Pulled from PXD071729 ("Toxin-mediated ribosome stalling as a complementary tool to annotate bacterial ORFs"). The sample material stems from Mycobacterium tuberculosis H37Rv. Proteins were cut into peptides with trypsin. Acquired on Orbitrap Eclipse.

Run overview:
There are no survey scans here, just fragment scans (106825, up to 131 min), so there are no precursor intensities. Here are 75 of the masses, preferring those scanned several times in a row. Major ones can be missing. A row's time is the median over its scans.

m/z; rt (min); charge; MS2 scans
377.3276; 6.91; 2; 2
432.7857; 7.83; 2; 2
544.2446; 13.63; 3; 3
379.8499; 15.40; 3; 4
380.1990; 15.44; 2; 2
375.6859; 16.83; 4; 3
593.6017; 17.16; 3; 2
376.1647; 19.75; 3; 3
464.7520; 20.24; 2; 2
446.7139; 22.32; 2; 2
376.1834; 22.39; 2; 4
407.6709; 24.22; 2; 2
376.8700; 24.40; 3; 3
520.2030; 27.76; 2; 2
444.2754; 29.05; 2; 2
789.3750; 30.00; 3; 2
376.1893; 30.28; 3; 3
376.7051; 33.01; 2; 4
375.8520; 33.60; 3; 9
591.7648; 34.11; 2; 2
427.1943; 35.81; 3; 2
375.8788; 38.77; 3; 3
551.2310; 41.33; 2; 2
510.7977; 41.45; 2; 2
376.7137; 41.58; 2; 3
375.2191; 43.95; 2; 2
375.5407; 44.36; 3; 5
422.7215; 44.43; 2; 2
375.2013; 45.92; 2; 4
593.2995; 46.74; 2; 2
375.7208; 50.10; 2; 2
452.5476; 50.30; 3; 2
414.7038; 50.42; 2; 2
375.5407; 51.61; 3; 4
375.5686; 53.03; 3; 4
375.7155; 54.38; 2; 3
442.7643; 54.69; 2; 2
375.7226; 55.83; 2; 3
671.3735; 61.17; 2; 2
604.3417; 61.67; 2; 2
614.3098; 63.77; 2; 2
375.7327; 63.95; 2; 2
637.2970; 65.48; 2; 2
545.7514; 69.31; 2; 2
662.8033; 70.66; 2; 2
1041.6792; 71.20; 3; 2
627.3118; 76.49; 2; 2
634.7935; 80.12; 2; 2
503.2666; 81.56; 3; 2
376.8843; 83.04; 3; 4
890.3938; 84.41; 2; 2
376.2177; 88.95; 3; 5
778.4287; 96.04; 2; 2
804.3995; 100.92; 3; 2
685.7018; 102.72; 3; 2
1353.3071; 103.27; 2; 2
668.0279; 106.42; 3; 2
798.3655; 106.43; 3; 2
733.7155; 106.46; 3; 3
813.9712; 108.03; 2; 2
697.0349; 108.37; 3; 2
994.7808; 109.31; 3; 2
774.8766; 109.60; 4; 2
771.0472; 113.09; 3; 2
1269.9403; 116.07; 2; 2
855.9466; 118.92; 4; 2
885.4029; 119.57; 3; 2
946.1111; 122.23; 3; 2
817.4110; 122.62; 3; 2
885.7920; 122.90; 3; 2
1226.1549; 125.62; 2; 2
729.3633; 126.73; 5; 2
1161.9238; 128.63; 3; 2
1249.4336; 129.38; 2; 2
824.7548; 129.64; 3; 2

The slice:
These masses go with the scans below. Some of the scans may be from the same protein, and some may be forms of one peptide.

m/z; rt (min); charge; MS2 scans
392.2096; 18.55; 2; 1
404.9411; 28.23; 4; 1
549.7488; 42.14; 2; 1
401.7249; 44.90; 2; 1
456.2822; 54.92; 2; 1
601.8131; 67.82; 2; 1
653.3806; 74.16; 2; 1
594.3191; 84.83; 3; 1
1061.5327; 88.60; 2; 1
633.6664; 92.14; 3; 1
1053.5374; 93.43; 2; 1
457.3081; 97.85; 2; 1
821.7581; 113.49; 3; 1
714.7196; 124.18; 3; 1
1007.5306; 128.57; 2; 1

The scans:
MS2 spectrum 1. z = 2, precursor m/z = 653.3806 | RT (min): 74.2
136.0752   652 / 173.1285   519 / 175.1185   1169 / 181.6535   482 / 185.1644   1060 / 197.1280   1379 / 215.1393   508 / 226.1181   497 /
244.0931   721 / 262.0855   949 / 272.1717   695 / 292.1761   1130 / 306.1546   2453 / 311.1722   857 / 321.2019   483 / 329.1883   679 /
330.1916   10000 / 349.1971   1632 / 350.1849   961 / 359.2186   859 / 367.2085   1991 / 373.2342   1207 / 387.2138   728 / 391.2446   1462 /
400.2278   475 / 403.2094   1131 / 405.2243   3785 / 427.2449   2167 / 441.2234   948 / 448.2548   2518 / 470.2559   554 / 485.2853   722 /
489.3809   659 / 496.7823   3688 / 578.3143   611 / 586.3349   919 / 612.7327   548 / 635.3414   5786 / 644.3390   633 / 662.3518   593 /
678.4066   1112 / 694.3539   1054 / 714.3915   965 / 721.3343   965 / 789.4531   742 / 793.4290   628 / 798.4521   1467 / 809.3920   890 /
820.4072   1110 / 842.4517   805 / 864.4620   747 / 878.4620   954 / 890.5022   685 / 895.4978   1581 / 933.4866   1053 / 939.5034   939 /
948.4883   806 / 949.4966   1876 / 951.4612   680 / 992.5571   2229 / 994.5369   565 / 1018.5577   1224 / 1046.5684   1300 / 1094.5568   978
Candidate peptides: {"LTVPPPVIAENR": 0.90}
Peak labels:
m/z 496.7823: y9 2+
m/z 448.2548: y8 2+
m/z 992.5571: y9
m/z 895.4978: y8
m/z 798.4521: y7
m/z 197.1280: b2-H2O
m/z 175.1185: y1
m/z 215.1393: b2
Likely interfering peptide: VLPPLPQEM[+15.9949]PQQTGVGPR, 3+, precursor 654.02. Ions: y2 272.1717, y5 485.2853, y6 586.3349, y7 714.3915, y8 842.4517, y9 939.5034

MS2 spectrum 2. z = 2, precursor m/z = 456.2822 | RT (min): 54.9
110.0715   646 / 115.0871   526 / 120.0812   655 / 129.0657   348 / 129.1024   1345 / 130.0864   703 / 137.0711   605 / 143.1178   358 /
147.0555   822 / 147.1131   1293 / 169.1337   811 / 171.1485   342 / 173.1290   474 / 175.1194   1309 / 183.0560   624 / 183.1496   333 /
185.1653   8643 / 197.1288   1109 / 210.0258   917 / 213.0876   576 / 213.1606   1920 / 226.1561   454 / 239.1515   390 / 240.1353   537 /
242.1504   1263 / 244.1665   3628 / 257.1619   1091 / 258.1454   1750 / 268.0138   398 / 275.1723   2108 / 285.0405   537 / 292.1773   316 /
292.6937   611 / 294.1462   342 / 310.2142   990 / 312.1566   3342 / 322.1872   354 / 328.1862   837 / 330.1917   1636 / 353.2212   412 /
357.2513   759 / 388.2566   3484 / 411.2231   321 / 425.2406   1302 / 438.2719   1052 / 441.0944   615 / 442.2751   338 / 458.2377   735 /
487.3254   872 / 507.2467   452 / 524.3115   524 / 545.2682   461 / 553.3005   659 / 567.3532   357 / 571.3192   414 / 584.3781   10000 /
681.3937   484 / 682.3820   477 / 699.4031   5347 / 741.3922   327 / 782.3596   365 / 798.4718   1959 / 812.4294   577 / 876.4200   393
Candidate peptides: {"IVDPVLQK": 0.99}
Peak labels:
m/z 584.3781: y5
m/z 185.1653: a2
m/z 699.4031: y6
m/z 244.1665: y4 2+
m/z 388.2566: y3
m/z 312.1566: int(VDP)
m/z 275.1723: y2
m/z 798.4718: y7
m/z 213.1606: b2
m/z 258.1454: y2-NH3
m/z 129.1024: y1-H2O
m/z 425.2406: b4
m/z 147.1131: y1
m/z 242.1504: int(LQ)
m/z 197.1288: int(PV)
m/z 257.1619: y2-H2O
m/z 438.2719: int(PVLQ)
m/z 310.2142: int(PVL)
m/z 487.3254: y4
m/z 328.1862: b3
m/z 169.1337: int(PV-CO)
m/z 130.0864: y1-NH3
m/z 292.6937: y5 2+
m/z 213.0876: int(DP)
m/z 524.3115: b5
m/z 681.3937: y6-H2O
m/z 682.3820: y6-NH3
m/z 567.3532: y5-NH3
m/z 411.2231: int(VDPV)

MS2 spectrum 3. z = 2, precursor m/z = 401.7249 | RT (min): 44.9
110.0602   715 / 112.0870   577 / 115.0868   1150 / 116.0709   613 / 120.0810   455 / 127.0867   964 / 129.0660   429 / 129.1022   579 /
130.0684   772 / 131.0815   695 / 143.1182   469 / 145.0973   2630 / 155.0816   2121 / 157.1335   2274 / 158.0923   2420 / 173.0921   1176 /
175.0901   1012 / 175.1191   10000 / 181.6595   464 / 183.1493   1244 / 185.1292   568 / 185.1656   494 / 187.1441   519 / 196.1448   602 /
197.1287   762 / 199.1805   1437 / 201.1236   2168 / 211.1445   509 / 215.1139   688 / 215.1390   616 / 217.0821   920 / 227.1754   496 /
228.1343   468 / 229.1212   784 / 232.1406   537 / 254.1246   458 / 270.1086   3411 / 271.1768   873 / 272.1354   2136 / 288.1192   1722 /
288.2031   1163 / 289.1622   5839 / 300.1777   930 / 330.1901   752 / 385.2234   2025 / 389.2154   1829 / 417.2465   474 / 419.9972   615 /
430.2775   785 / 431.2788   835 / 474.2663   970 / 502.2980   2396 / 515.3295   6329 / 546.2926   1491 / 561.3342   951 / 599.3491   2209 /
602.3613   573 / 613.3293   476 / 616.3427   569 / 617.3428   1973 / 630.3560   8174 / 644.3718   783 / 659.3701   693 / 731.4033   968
Candidate peptides: {"ATDLLGGR": 0.98}
Peak labels:
m/z 175.1191: y1
m/z 630.3560: y6
m/z 515.3295: y5
m/z 289.1622: y3
m/z 270.1086: b3-H2O
m/z 145.0973: a2
m/z 158.0923: y1-NH3
m/z 272.1354: y3-NH3
m/z 155.0816: b2-H2O
m/z 385.2234: y4-NH3
m/z 288.1192: b3
m/z 199.1805: int(LL-CO)
m/z 173.0921: b2
m/z 731.4033: y7
m/z 217.0821: int(TD)
m/z 215.1139: y2-NH3
m/z 112.0870: imm(R-NH3)
m/z 232.1406: y2
m/z 227.1754: int(LL)
m/z 613.3293: y6-NH3
m/z 228.1343: int(LGG)

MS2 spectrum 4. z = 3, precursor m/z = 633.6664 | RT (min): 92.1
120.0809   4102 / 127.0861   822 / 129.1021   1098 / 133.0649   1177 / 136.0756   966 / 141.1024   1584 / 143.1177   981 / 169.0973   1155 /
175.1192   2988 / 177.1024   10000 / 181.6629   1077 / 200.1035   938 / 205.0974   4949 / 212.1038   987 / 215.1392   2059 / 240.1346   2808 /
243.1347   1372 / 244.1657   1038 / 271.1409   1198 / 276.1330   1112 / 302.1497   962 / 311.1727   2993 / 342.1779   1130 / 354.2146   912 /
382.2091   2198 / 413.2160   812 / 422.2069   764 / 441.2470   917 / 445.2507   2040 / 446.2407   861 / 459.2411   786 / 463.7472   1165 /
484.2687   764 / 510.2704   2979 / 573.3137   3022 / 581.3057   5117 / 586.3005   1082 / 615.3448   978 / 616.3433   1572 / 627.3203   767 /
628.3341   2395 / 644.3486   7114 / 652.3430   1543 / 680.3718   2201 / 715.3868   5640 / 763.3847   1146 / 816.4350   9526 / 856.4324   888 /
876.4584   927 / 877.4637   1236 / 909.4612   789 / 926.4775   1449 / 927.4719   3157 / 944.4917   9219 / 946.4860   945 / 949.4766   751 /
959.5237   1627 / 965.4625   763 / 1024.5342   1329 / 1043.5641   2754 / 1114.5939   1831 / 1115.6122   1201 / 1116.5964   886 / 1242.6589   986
Candidate peptides: {"GFAPAAAAQAVQTAAQNGVR": 0.99}
Peak labels:
m/z 177.1024: a2
m/z 816.4350: y8
m/z 944.4917: y9
m/z 644.3486: y6
m/z 715.3868: y7
m/z 205.0974: b2
m/z 120.0809: imm(F)
m/z 927.4719: y9-NH3
m/z 573.3137: y5
m/z 311.1727: int(APAA)
m/z 175.1192: y1
m/z 510.2704: int(PAAAAQ)
m/z 240.1346: int(APA)
m/z 1043.5641: y10
m/z 382.2091: int(PAAAA)
m/z 445.2507: y4
m/z 1114.5939: y11
m/z 141.1024: int(AP-CO)
m/z 926.4775: y9-H2O
m/z 271.1409: int(AAQ)
m/z 463.7472: y9-H2O 2+
m/z 169.0973: int(AP)
m/z 342.1779: int(AAAQ)
m/z 276.1330: b3
m/z 586.3005: b7
m/z 1242.6589: y12
m/z 200.1035: int(AQ)
m/z 856.4324: b10
m/z 627.3203: y6-NH3

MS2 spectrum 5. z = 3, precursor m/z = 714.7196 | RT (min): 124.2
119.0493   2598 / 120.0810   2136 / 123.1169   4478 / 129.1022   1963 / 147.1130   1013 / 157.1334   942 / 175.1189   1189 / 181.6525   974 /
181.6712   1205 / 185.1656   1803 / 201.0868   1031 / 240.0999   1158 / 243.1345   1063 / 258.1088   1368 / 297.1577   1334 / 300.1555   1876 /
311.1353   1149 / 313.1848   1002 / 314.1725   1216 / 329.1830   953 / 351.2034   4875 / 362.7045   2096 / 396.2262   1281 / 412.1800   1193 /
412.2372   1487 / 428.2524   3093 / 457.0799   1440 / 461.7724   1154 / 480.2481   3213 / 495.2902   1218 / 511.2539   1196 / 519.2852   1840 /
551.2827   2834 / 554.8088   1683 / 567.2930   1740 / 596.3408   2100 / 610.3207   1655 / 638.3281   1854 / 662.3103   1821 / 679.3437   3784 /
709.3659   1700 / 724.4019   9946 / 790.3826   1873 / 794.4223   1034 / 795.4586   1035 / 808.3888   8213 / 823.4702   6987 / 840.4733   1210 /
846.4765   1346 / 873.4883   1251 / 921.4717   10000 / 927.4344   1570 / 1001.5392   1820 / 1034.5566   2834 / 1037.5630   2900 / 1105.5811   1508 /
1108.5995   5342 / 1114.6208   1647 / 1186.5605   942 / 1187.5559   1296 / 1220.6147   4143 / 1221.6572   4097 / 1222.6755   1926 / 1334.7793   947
Candidate peptides: {"KALDPAQVVDALLEQAEGFK": 0.99}
Peak labels:
m/z 921.4717: y8
m/z 724.4019: b7
m/z 808.3888: y7
m/z 823.4702: b8
m/z 1108.5995: b11
m/z 351.2034: y3
m/z 1220.6147: y11
m/z 679.3437: y6
m/z 480.2481: y4
m/z 428.2524: b4
m/z 1037.5630: b10
m/z 551.2827: y5
m/z 1034.5566: y9
m/z 120.0810: imm(F)
m/z 596.3408: b6
m/z 362.7045: b7 2+
m/z 129.1022: y1-H2O
m/z 300.1555: int(ALD)
m/z 790.3826: y7-H2O
m/z 519.2852: b10 2+
m/z 662.3103: y6-NH3
m/z 554.8088: b11 2+
m/z 610.3207: int(PAQVVD)
m/z 1105.5811: y10
m/z 412.2372: b8 2+
m/z 258.1088: int(EQ)
m/z 297.1577: int(PAQ)
m/z 396.2262: int(PAQV)
m/z 495.2902: int(PAQVV)
m/z 314.1725: int(VVD)
m/z 240.0999: int(EQ-H2O)
m/z 461.7724: b9 2+
m/z 243.1345: int(LE)
m/z 201.0868: int(AE)
m/z 147.1130: y1
m/z 1334.7793: b13

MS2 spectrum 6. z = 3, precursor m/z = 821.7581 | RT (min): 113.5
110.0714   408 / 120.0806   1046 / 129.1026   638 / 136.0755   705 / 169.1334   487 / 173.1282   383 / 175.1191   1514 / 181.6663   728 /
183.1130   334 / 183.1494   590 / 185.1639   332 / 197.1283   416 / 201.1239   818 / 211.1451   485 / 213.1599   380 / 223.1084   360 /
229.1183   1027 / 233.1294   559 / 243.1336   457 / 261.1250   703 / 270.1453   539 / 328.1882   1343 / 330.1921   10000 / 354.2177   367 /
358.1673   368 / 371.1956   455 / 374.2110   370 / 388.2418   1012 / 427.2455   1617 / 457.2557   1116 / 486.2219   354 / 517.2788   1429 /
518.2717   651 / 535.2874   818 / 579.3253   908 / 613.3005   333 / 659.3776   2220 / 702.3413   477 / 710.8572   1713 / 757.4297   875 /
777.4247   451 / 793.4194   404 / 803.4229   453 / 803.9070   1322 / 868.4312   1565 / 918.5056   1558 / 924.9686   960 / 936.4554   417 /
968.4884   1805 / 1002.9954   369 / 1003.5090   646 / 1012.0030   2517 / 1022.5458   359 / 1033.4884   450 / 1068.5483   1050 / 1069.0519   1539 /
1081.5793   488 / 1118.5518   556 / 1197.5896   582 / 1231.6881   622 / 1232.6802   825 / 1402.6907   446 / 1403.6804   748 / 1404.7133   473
Candidate peptides: {"LDVLSSLESVPVC[+57.0215]VGYEIDGRR": 0.90}
Peak labels:
m/z 1012.0030: y18 2+
m/z 968.4884: y17 2+
m/z 710.8572: y12 2+
m/z 868.4312: y15 2+
m/z 1069.0519: y19 2+ 13C
m/z 175.1191: y1
m/z 328.1882: b3
m/z 803.9070: y14 2+
m/z 1068.5483: y19 2+
m/z 229.1183: b2
m/z 388.2418: y3
m/z 924.9686: y16 2+
m/z 201.1239: a2
m/z 1403.6804: y12-NH3
m/z 136.0755: imm(Y)
m/z 702.3413: y12-NH3 2+
m/z 243.1336: y4-H2O 2+
m/z 1402.6907: y12-H2O
m/z 1002.9954: y18-H2O 2+

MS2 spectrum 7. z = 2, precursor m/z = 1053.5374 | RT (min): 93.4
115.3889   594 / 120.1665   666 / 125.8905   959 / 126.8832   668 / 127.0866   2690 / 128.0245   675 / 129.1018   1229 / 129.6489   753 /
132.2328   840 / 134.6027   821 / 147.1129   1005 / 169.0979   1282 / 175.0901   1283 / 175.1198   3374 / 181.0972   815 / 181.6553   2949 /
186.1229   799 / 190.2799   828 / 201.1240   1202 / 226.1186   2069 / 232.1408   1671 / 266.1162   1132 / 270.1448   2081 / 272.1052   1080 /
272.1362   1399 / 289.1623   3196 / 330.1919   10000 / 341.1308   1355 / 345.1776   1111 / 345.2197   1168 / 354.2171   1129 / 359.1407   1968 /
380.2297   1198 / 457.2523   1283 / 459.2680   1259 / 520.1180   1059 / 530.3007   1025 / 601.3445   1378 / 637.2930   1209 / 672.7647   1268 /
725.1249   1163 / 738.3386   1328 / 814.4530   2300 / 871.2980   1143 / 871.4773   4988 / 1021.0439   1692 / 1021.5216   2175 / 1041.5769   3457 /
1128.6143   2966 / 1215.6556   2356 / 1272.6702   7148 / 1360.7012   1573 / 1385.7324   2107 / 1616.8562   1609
Candidate peptides: {"AMSSLGSSLGSSGLGGGVAANLGR": 0.99}
Peak labels:
m/z 1272.6702: y15
m/z 871.4773: y10
m/z 1041.5769: y12
m/z 175.1198: y1
m/z 1128.6143: y13
m/z 1215.6556: y14
m/z 814.4530: y9
m/z 1385.7324: y16
m/z 359.1407: b4-H2O
m/z 232.1408: y2
m/z 1616.8562: y19
m/z 601.3445: y6
m/z 175.0901: a2
m/z 459.2680: y4
m/z 201.1240: int(SL)
m/z 345.2197: y3
m/z 345.1776: int(SSLG)
m/z 272.1052: b3-H2O
m/z 530.3007: y5

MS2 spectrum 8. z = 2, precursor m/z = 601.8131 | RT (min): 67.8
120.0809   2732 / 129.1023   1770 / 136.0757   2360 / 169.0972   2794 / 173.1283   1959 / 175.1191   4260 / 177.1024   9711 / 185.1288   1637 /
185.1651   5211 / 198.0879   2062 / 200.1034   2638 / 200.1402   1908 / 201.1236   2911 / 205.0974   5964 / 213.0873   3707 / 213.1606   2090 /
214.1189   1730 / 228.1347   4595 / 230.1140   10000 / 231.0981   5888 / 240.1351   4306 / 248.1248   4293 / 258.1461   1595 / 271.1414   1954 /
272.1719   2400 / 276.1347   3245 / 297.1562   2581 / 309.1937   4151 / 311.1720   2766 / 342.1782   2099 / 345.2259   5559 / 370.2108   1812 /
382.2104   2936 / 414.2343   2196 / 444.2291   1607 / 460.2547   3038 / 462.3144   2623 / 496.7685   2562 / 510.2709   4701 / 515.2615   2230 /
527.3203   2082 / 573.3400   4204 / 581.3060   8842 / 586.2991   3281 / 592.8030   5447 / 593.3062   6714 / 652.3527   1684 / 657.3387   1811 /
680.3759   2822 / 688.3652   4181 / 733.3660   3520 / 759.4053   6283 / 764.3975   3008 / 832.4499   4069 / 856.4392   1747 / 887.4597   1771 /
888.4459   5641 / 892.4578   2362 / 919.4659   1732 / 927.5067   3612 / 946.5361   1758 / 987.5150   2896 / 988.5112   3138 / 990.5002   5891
Relative to scan 4, the neutral mass is about 696.37 Da lighter. Recurring here: scan 4's b2, b3, b7 and b10. Shifted by that mass: scan 4's y9 to 248.1248 (y2 here).
Candidate peptides: {"GFAPAAAAQAVQT": 0.99}
Peak labels:
m/z 230.1140: y2-H2O
m/z 177.1024: a2
m/z 593.3062: p-NH3 2+
m/z 759.4053: y8
m/z 205.0974: b2
m/z 231.0981: y2-NH3
m/z 592.8030: p-H2O 2+
m/z 510.2709: int(PAAAAQ)
m/z 240.1351: int(APA)
m/z 248.1248: y2
m/z 688.3652: y7
m/z 927.5067: y10
m/z 586.2991: b7
m/z 276.1347: b3
m/z 382.2104: int(PAAAA)
m/z 311.1720: int(APAA)
m/z 120.0809: imm(F)
m/z 515.2615: b6
m/z 342.1782: int(AAAQ)
m/z 271.1414: int(AAQ)
m/z 370.2108: int(AQAV)
m/z 657.3387: b8
m/z 856.4392: b10
m/z 214.1189: int(AAA)
m/z 444.2291: b5

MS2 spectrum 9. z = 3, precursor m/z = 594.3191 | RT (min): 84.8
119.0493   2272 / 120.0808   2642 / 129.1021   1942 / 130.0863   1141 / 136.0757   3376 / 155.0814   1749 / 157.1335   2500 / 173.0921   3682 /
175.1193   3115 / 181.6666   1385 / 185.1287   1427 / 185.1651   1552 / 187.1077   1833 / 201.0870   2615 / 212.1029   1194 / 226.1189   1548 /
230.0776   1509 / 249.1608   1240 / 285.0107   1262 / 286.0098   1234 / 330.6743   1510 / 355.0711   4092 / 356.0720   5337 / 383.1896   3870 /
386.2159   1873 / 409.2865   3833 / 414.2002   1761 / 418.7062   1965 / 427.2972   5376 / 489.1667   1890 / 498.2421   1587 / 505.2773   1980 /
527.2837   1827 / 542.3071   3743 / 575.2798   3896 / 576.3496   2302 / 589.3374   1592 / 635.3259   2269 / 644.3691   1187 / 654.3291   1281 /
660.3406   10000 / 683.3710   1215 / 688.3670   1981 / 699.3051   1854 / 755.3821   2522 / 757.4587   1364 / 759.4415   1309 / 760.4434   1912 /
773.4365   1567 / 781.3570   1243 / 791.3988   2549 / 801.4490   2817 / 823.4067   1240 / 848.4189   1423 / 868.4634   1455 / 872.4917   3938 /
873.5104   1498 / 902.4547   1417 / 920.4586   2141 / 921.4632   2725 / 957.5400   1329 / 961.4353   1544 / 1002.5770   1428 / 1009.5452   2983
Candidate peptides: {"LEQLAGAPVSC[+57.0215]IGVGPGR": 0.90}
Peak labels:
m/z 542.3071: y6
m/z 175.1193: y1
m/z 386.2159: y4
m/z 902.4547: y9
m/z 683.3710: b7
Likely interfering peptide: AEAGDTDIHALLPESSR, 3+, precursor 594.63. Ions: b2 201.0870, y5 575.2798, y6 688.3670, y7 801.4490, y8 872.4917, y9 1009.5452

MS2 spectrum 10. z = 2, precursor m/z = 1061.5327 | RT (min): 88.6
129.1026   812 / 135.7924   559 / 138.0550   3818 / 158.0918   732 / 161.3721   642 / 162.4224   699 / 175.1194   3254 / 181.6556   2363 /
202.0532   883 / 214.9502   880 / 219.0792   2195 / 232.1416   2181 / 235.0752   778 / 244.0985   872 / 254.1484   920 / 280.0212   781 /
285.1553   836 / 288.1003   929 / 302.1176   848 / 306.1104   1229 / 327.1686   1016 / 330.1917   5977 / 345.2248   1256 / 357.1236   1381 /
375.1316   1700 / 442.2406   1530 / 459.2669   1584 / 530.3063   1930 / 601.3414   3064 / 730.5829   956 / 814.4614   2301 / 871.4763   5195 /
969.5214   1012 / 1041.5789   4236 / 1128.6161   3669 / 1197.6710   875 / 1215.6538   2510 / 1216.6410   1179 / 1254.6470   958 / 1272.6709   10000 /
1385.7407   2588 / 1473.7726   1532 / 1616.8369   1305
Against scan 7, the neutral mass is about 15.99 Da heavier. Recurring here: that scan's y9, y10, y12, y13, y14, y15, y16 and y19.
Candidate peptides: {"AM[+15.9949]SSLGSSLGSSGLGGGVAANLGR": 0.99}
Peak labels:
m/z 1272.6709: y15
m/z 871.4763: y10
m/z 1041.5789: y12
m/z 1128.6161: y13
m/z 175.1194: y1
m/z 601.3414: y6
m/z 1385.7407: y16
m/z 1215.6538: y14
m/z 814.4614: y9
m/z 219.0792: b2
m/z 232.1416: y2
m/z 530.3063: y5
m/z 375.1316: b4-H2O
m/z 459.2669: y4
m/z 442.2406: y4-NH3
m/z 1616.8369: y19
m/z 345.2248: y3
m/z 306.1104: b3
m/z 1254.6470: y15-H2O
m/z 288.1003: b3-H2O
m/z 285.1553: int(NLG)
m/z 235.0752: int(M[+15.9949]S)
m/z 158.0918: y1-NH3

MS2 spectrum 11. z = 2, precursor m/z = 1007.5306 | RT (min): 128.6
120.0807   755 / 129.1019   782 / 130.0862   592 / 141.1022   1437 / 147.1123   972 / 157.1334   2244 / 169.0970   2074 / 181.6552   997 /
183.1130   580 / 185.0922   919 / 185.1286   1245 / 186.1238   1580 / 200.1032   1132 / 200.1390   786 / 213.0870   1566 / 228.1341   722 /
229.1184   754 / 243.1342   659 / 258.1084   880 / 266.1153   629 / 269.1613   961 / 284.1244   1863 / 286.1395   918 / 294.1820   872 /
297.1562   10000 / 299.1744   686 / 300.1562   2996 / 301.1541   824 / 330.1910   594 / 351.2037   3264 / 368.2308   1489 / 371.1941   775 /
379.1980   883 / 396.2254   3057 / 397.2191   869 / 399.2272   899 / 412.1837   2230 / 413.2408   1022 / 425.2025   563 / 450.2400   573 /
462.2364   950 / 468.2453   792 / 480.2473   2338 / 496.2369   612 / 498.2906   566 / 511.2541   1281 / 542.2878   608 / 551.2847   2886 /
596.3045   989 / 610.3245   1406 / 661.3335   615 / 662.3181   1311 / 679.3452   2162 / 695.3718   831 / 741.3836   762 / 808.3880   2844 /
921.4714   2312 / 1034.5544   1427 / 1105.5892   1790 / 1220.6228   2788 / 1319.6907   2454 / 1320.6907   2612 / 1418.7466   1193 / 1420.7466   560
Against scan 5, the neutral mass is about 128.09 Da lighter. Shared peaks include scan 5's y4, y5, y6, y7, y8, y9, y10 and y11. Moved by the same mass: that scan's b4 to 300.1562 (b3 here), b6 to 468.2453 (b5 here), b7 to 596.3045 (b6 here), b8 to 695.3718 (b7 here).
Candidate peptides: {"ALDPAQVVDALLEQAEGFK": 0.99}
Peak labels:
m/z 297.1562: int(PAQ)
m/z 351.2037: y3
m/z 396.2254: int(PAQV)
m/z 300.1562: b3
m/z 551.2847: y5
m/z 808.3880: y7
m/z 1220.6228: y11
m/z 1320.6907: y12 13C
m/z 1319.6907: y12
m/z 480.2473: y4
m/z 921.4714: y8
m/z 157.1334: a2
m/z 412.1837: int(DPAQ)
m/z 679.3452: y6
m/z 169.0970: int(PA)
m/z 284.1244: int(DPA)
m/z 1105.5892: y10
m/z 213.0870: int(DP)
m/z 141.1022: int(PA-CO)
m/z 1034.5544: y9
m/z 610.3245: int(PAQVVD)
m/z 662.3181: y6-NH3
m/z 185.1286: b2
m/z 1418.7466: y13
m/z 200.1032: int(AQ)
m/z 413.2408: int(DALL)
m/z 596.3045: b6
m/z 147.1123: y1
m/z 462.2364: y4-H2O
m/z 185.0922: int(DP-CO)
m/z 286.1395: int(VDA)
m/z 399.2272: int(VDAL)
m/z 379.1980: b4-H2O
m/z 258.1084: int(EQ)
m/z 294.1820: y2
m/z 695.3718: b7
m/z 468.2453: b5
m/z 200.1390: int(QV-CO)
m/z 129.1019: y1-H2O
m/z 371.1941: int(LEQ)
m/z 120.0807: imm(F)
m/z 229.1184: int(LD)
m/z 228.1341: int(QV)
m/z 299.1744: int(AQV)
m/z 243.1342: int(LE)
m/z 661.3335: y6-H2O
m/z 130.0862: y1-NH3
m/z 450.2400: b5-H2O

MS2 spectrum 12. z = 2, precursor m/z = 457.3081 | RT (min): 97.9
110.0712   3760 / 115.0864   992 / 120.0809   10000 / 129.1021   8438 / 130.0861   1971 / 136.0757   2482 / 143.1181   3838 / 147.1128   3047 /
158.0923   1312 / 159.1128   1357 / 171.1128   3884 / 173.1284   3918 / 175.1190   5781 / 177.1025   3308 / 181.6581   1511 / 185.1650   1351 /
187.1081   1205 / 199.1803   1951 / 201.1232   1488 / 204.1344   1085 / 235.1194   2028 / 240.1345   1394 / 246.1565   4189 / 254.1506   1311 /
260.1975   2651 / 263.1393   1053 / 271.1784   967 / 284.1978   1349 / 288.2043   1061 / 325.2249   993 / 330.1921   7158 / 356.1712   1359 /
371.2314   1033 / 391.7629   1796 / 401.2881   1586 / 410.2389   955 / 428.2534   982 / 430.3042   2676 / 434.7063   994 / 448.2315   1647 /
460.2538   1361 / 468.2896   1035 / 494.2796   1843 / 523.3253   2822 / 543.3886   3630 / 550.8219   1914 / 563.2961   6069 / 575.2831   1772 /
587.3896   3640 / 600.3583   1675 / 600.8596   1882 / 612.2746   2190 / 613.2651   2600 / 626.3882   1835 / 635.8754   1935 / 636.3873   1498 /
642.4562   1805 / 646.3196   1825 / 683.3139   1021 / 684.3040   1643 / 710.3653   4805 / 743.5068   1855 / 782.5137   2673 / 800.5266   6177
Candidate peptides: {"IGTVLGILK": 0.99}
Peak labels:
m/z 129.1021: y1-H2O
m/z 800.5266: y8
m/z 171.1128: b2
m/z 143.1181: a2
m/z 543.3886: y5
m/z 147.1128: y1
m/z 523.3253: b6-H2O
m/z 430.3042: y4
m/z 782.5137: y8-H2O
m/z 260.1975: y2
m/z 130.0861: y1-NH3
m/z 743.5068: y7
m/z 642.4562: y6
m/z 391.7629: y8-H2O 2+
m/z 284.1978: int(LGI)
m/z 254.1506: b3-H2O
m/z 371.2314: b4

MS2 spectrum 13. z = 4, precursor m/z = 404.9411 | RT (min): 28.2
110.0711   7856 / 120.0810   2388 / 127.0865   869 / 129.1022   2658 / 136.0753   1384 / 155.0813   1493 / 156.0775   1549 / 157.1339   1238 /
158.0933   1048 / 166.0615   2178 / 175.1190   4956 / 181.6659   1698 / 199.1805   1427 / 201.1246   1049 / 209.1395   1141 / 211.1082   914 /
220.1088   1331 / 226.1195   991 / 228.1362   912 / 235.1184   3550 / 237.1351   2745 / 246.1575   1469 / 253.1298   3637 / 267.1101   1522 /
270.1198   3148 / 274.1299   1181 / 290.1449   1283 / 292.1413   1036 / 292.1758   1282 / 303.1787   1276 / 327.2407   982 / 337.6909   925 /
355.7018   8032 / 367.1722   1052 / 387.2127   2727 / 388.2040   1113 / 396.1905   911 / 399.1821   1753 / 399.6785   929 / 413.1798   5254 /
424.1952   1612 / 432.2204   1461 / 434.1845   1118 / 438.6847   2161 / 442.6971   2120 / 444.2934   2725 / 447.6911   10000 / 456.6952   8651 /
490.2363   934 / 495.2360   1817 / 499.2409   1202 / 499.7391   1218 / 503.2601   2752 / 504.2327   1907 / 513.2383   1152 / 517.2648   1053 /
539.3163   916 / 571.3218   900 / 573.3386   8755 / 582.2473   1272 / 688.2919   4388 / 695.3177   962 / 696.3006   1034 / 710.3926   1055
Candidate peptides: {"ERGESEHSIPAGPHN": 0.99}
Peak labels:
m/z 447.6911: b8-H2O 2+
m/z 456.6952: b8 2+
m/z 110.0711: imm(H)
m/z 413.1798: b7 2+
m/z 688.2919: b6
m/z 270.1198: y2
m/z 504.2327: b9-H2O 2+
m/z 495.2360: y5
m/z 424.1952: y4
m/z 513.2383: b9 2+
m/z 367.1722: y3
m/z 292.1413: int(GPH)
m/z 226.1195: int(PAG)
Likely interfering peptide: KVVPDTAAEQR, 3+, precursor 405.22. Ions: y1 175.1190, y2 303.1787, b3 327.2407, y3 432.2204, y4 503.2601, b5 539.3163

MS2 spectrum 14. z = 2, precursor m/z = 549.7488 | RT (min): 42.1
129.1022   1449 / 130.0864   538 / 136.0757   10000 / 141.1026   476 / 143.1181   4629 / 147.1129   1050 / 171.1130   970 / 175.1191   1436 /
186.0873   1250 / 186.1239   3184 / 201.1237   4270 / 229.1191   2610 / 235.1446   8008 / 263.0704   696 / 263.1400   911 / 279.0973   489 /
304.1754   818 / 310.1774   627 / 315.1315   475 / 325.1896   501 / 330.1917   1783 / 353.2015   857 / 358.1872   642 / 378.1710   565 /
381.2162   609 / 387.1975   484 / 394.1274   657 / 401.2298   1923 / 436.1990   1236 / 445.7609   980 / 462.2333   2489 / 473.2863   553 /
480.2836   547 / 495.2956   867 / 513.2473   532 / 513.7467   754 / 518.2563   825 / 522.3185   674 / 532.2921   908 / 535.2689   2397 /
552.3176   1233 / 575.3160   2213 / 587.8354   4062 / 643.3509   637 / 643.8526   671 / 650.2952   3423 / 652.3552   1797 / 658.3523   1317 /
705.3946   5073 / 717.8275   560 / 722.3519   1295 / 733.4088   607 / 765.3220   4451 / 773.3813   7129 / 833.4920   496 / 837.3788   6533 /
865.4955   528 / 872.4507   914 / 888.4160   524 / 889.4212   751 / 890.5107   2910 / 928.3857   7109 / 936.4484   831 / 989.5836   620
Candidate peptides: {"AVYDDVC[+57.0215]TR": 0.99}
Peak labels:
m/z 136.0757: imm(Y)
m/z 928.3857: y7
m/z 143.1181: a2
m/z 765.3220: y6
m/z 650.2952: y5
m/z 535.2689: y4
m/z 175.1191: y1
m/z 436.1990: y3
m/z 171.1130: b2
m/z 394.1274: int(YDD)

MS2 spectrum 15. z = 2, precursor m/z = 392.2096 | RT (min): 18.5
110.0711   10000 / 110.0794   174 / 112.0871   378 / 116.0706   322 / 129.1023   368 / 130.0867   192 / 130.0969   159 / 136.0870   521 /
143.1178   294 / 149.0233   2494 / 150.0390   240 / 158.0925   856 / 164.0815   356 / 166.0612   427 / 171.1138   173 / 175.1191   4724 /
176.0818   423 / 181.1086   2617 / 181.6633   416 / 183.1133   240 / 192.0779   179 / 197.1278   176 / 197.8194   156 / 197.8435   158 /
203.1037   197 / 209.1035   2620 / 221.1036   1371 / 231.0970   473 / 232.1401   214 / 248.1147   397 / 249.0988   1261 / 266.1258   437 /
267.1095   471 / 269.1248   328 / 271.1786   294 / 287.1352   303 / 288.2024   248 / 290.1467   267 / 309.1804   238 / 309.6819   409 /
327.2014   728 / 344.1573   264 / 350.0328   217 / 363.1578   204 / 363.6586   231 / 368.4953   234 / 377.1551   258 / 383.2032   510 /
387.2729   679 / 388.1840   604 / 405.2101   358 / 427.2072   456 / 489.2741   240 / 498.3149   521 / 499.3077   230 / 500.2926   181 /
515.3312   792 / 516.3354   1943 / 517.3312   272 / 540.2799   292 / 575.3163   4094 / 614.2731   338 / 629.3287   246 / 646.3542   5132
Candidate peptides: {"HAGLTER": 0.98}
Peak labels:
m/z 110.0711: imm(H)
m/z 646.3542: y6
m/z 175.1191: y1
m/z 575.3163: y5
m/z 209.1035: b2
m/z 181.1086: a2
m/z 158.0925: y1-NH3
m/z 388.1840: y3-NH3
m/z 383.2032: p-H2O 2+
m/z 231.0970: int(TE)
m/z 266.1258: b3
m/z 248.1147: b3-H2O
m/z 112.0871: imm(R-NH3)
m/z 405.2101: y3
m/z 287.1352: y2-NH3
m/z 143.1178: int(GL-CO)
m/z 629.3287: y6-NH3
m/z 203.1037: int(TE-CO)
m/z 171.1138: int(GL)

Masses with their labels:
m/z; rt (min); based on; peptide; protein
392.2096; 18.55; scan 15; HAGLTER; Conserved protein (O53836)
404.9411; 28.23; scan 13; ERGESEHSIPAGPHN; Conserved protein (O53836)
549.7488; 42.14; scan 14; AVYDDVC[+57.0215]TR; Conserved protein (O53836)
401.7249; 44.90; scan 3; ATDLLGGR; purA
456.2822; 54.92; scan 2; IVDPVLQK; Conserved protein (O53836)
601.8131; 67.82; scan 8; GFAPAAAAQAVQT; PPE18
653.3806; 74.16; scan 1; LTVPPPVIAENR; PPE18 (or a close relative)
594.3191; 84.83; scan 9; LEQLAGAPVSC[+57.0215]IGVGPGR; purA
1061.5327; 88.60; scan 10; AM[+15.9949]SSLGSSLGSSGLGGGVAANLGR; PPE18
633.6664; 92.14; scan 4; GFAPAAAAQAVQTAAQNGVR; PPE18
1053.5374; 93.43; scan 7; AMSSLGSSLGSSGLGGGVAANLGR; PPE18
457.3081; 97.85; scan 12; IGTVLGILK; purA
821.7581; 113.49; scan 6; LDVLSSLESVPVC[+57.0215]VGYEIDGRR; purA
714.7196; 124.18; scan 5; KALDPAQVVDALLEQAEGFK; purA
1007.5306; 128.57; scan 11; ALDPAQVVDALLEQAEGFK; purA

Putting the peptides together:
- Scans 1, 4, 7, 8 and 10: 4 peptides of PPE family protein PPE18 (PPE18, L7N675). These scans cover residues 104-115 and 268-311 of its 391 residues. 1 of the peptides could also come from a close relative.
- Scans 2, 13, 14 and 15: 4 peptides of Conserved protein (Rv0825c, O53836). These scans cover residues 50-56, 71-79, 143-150 and 199-213 of its 213 residues.
- Scans 3, 5, 6, 9, 11 and 12: 6 peptides of Adenylosuccinate synthetase (purA, P9WHN3). These scans cover residues 19-26, 179-198, 259-267, 332-353 and 401-418 of its 432 residues.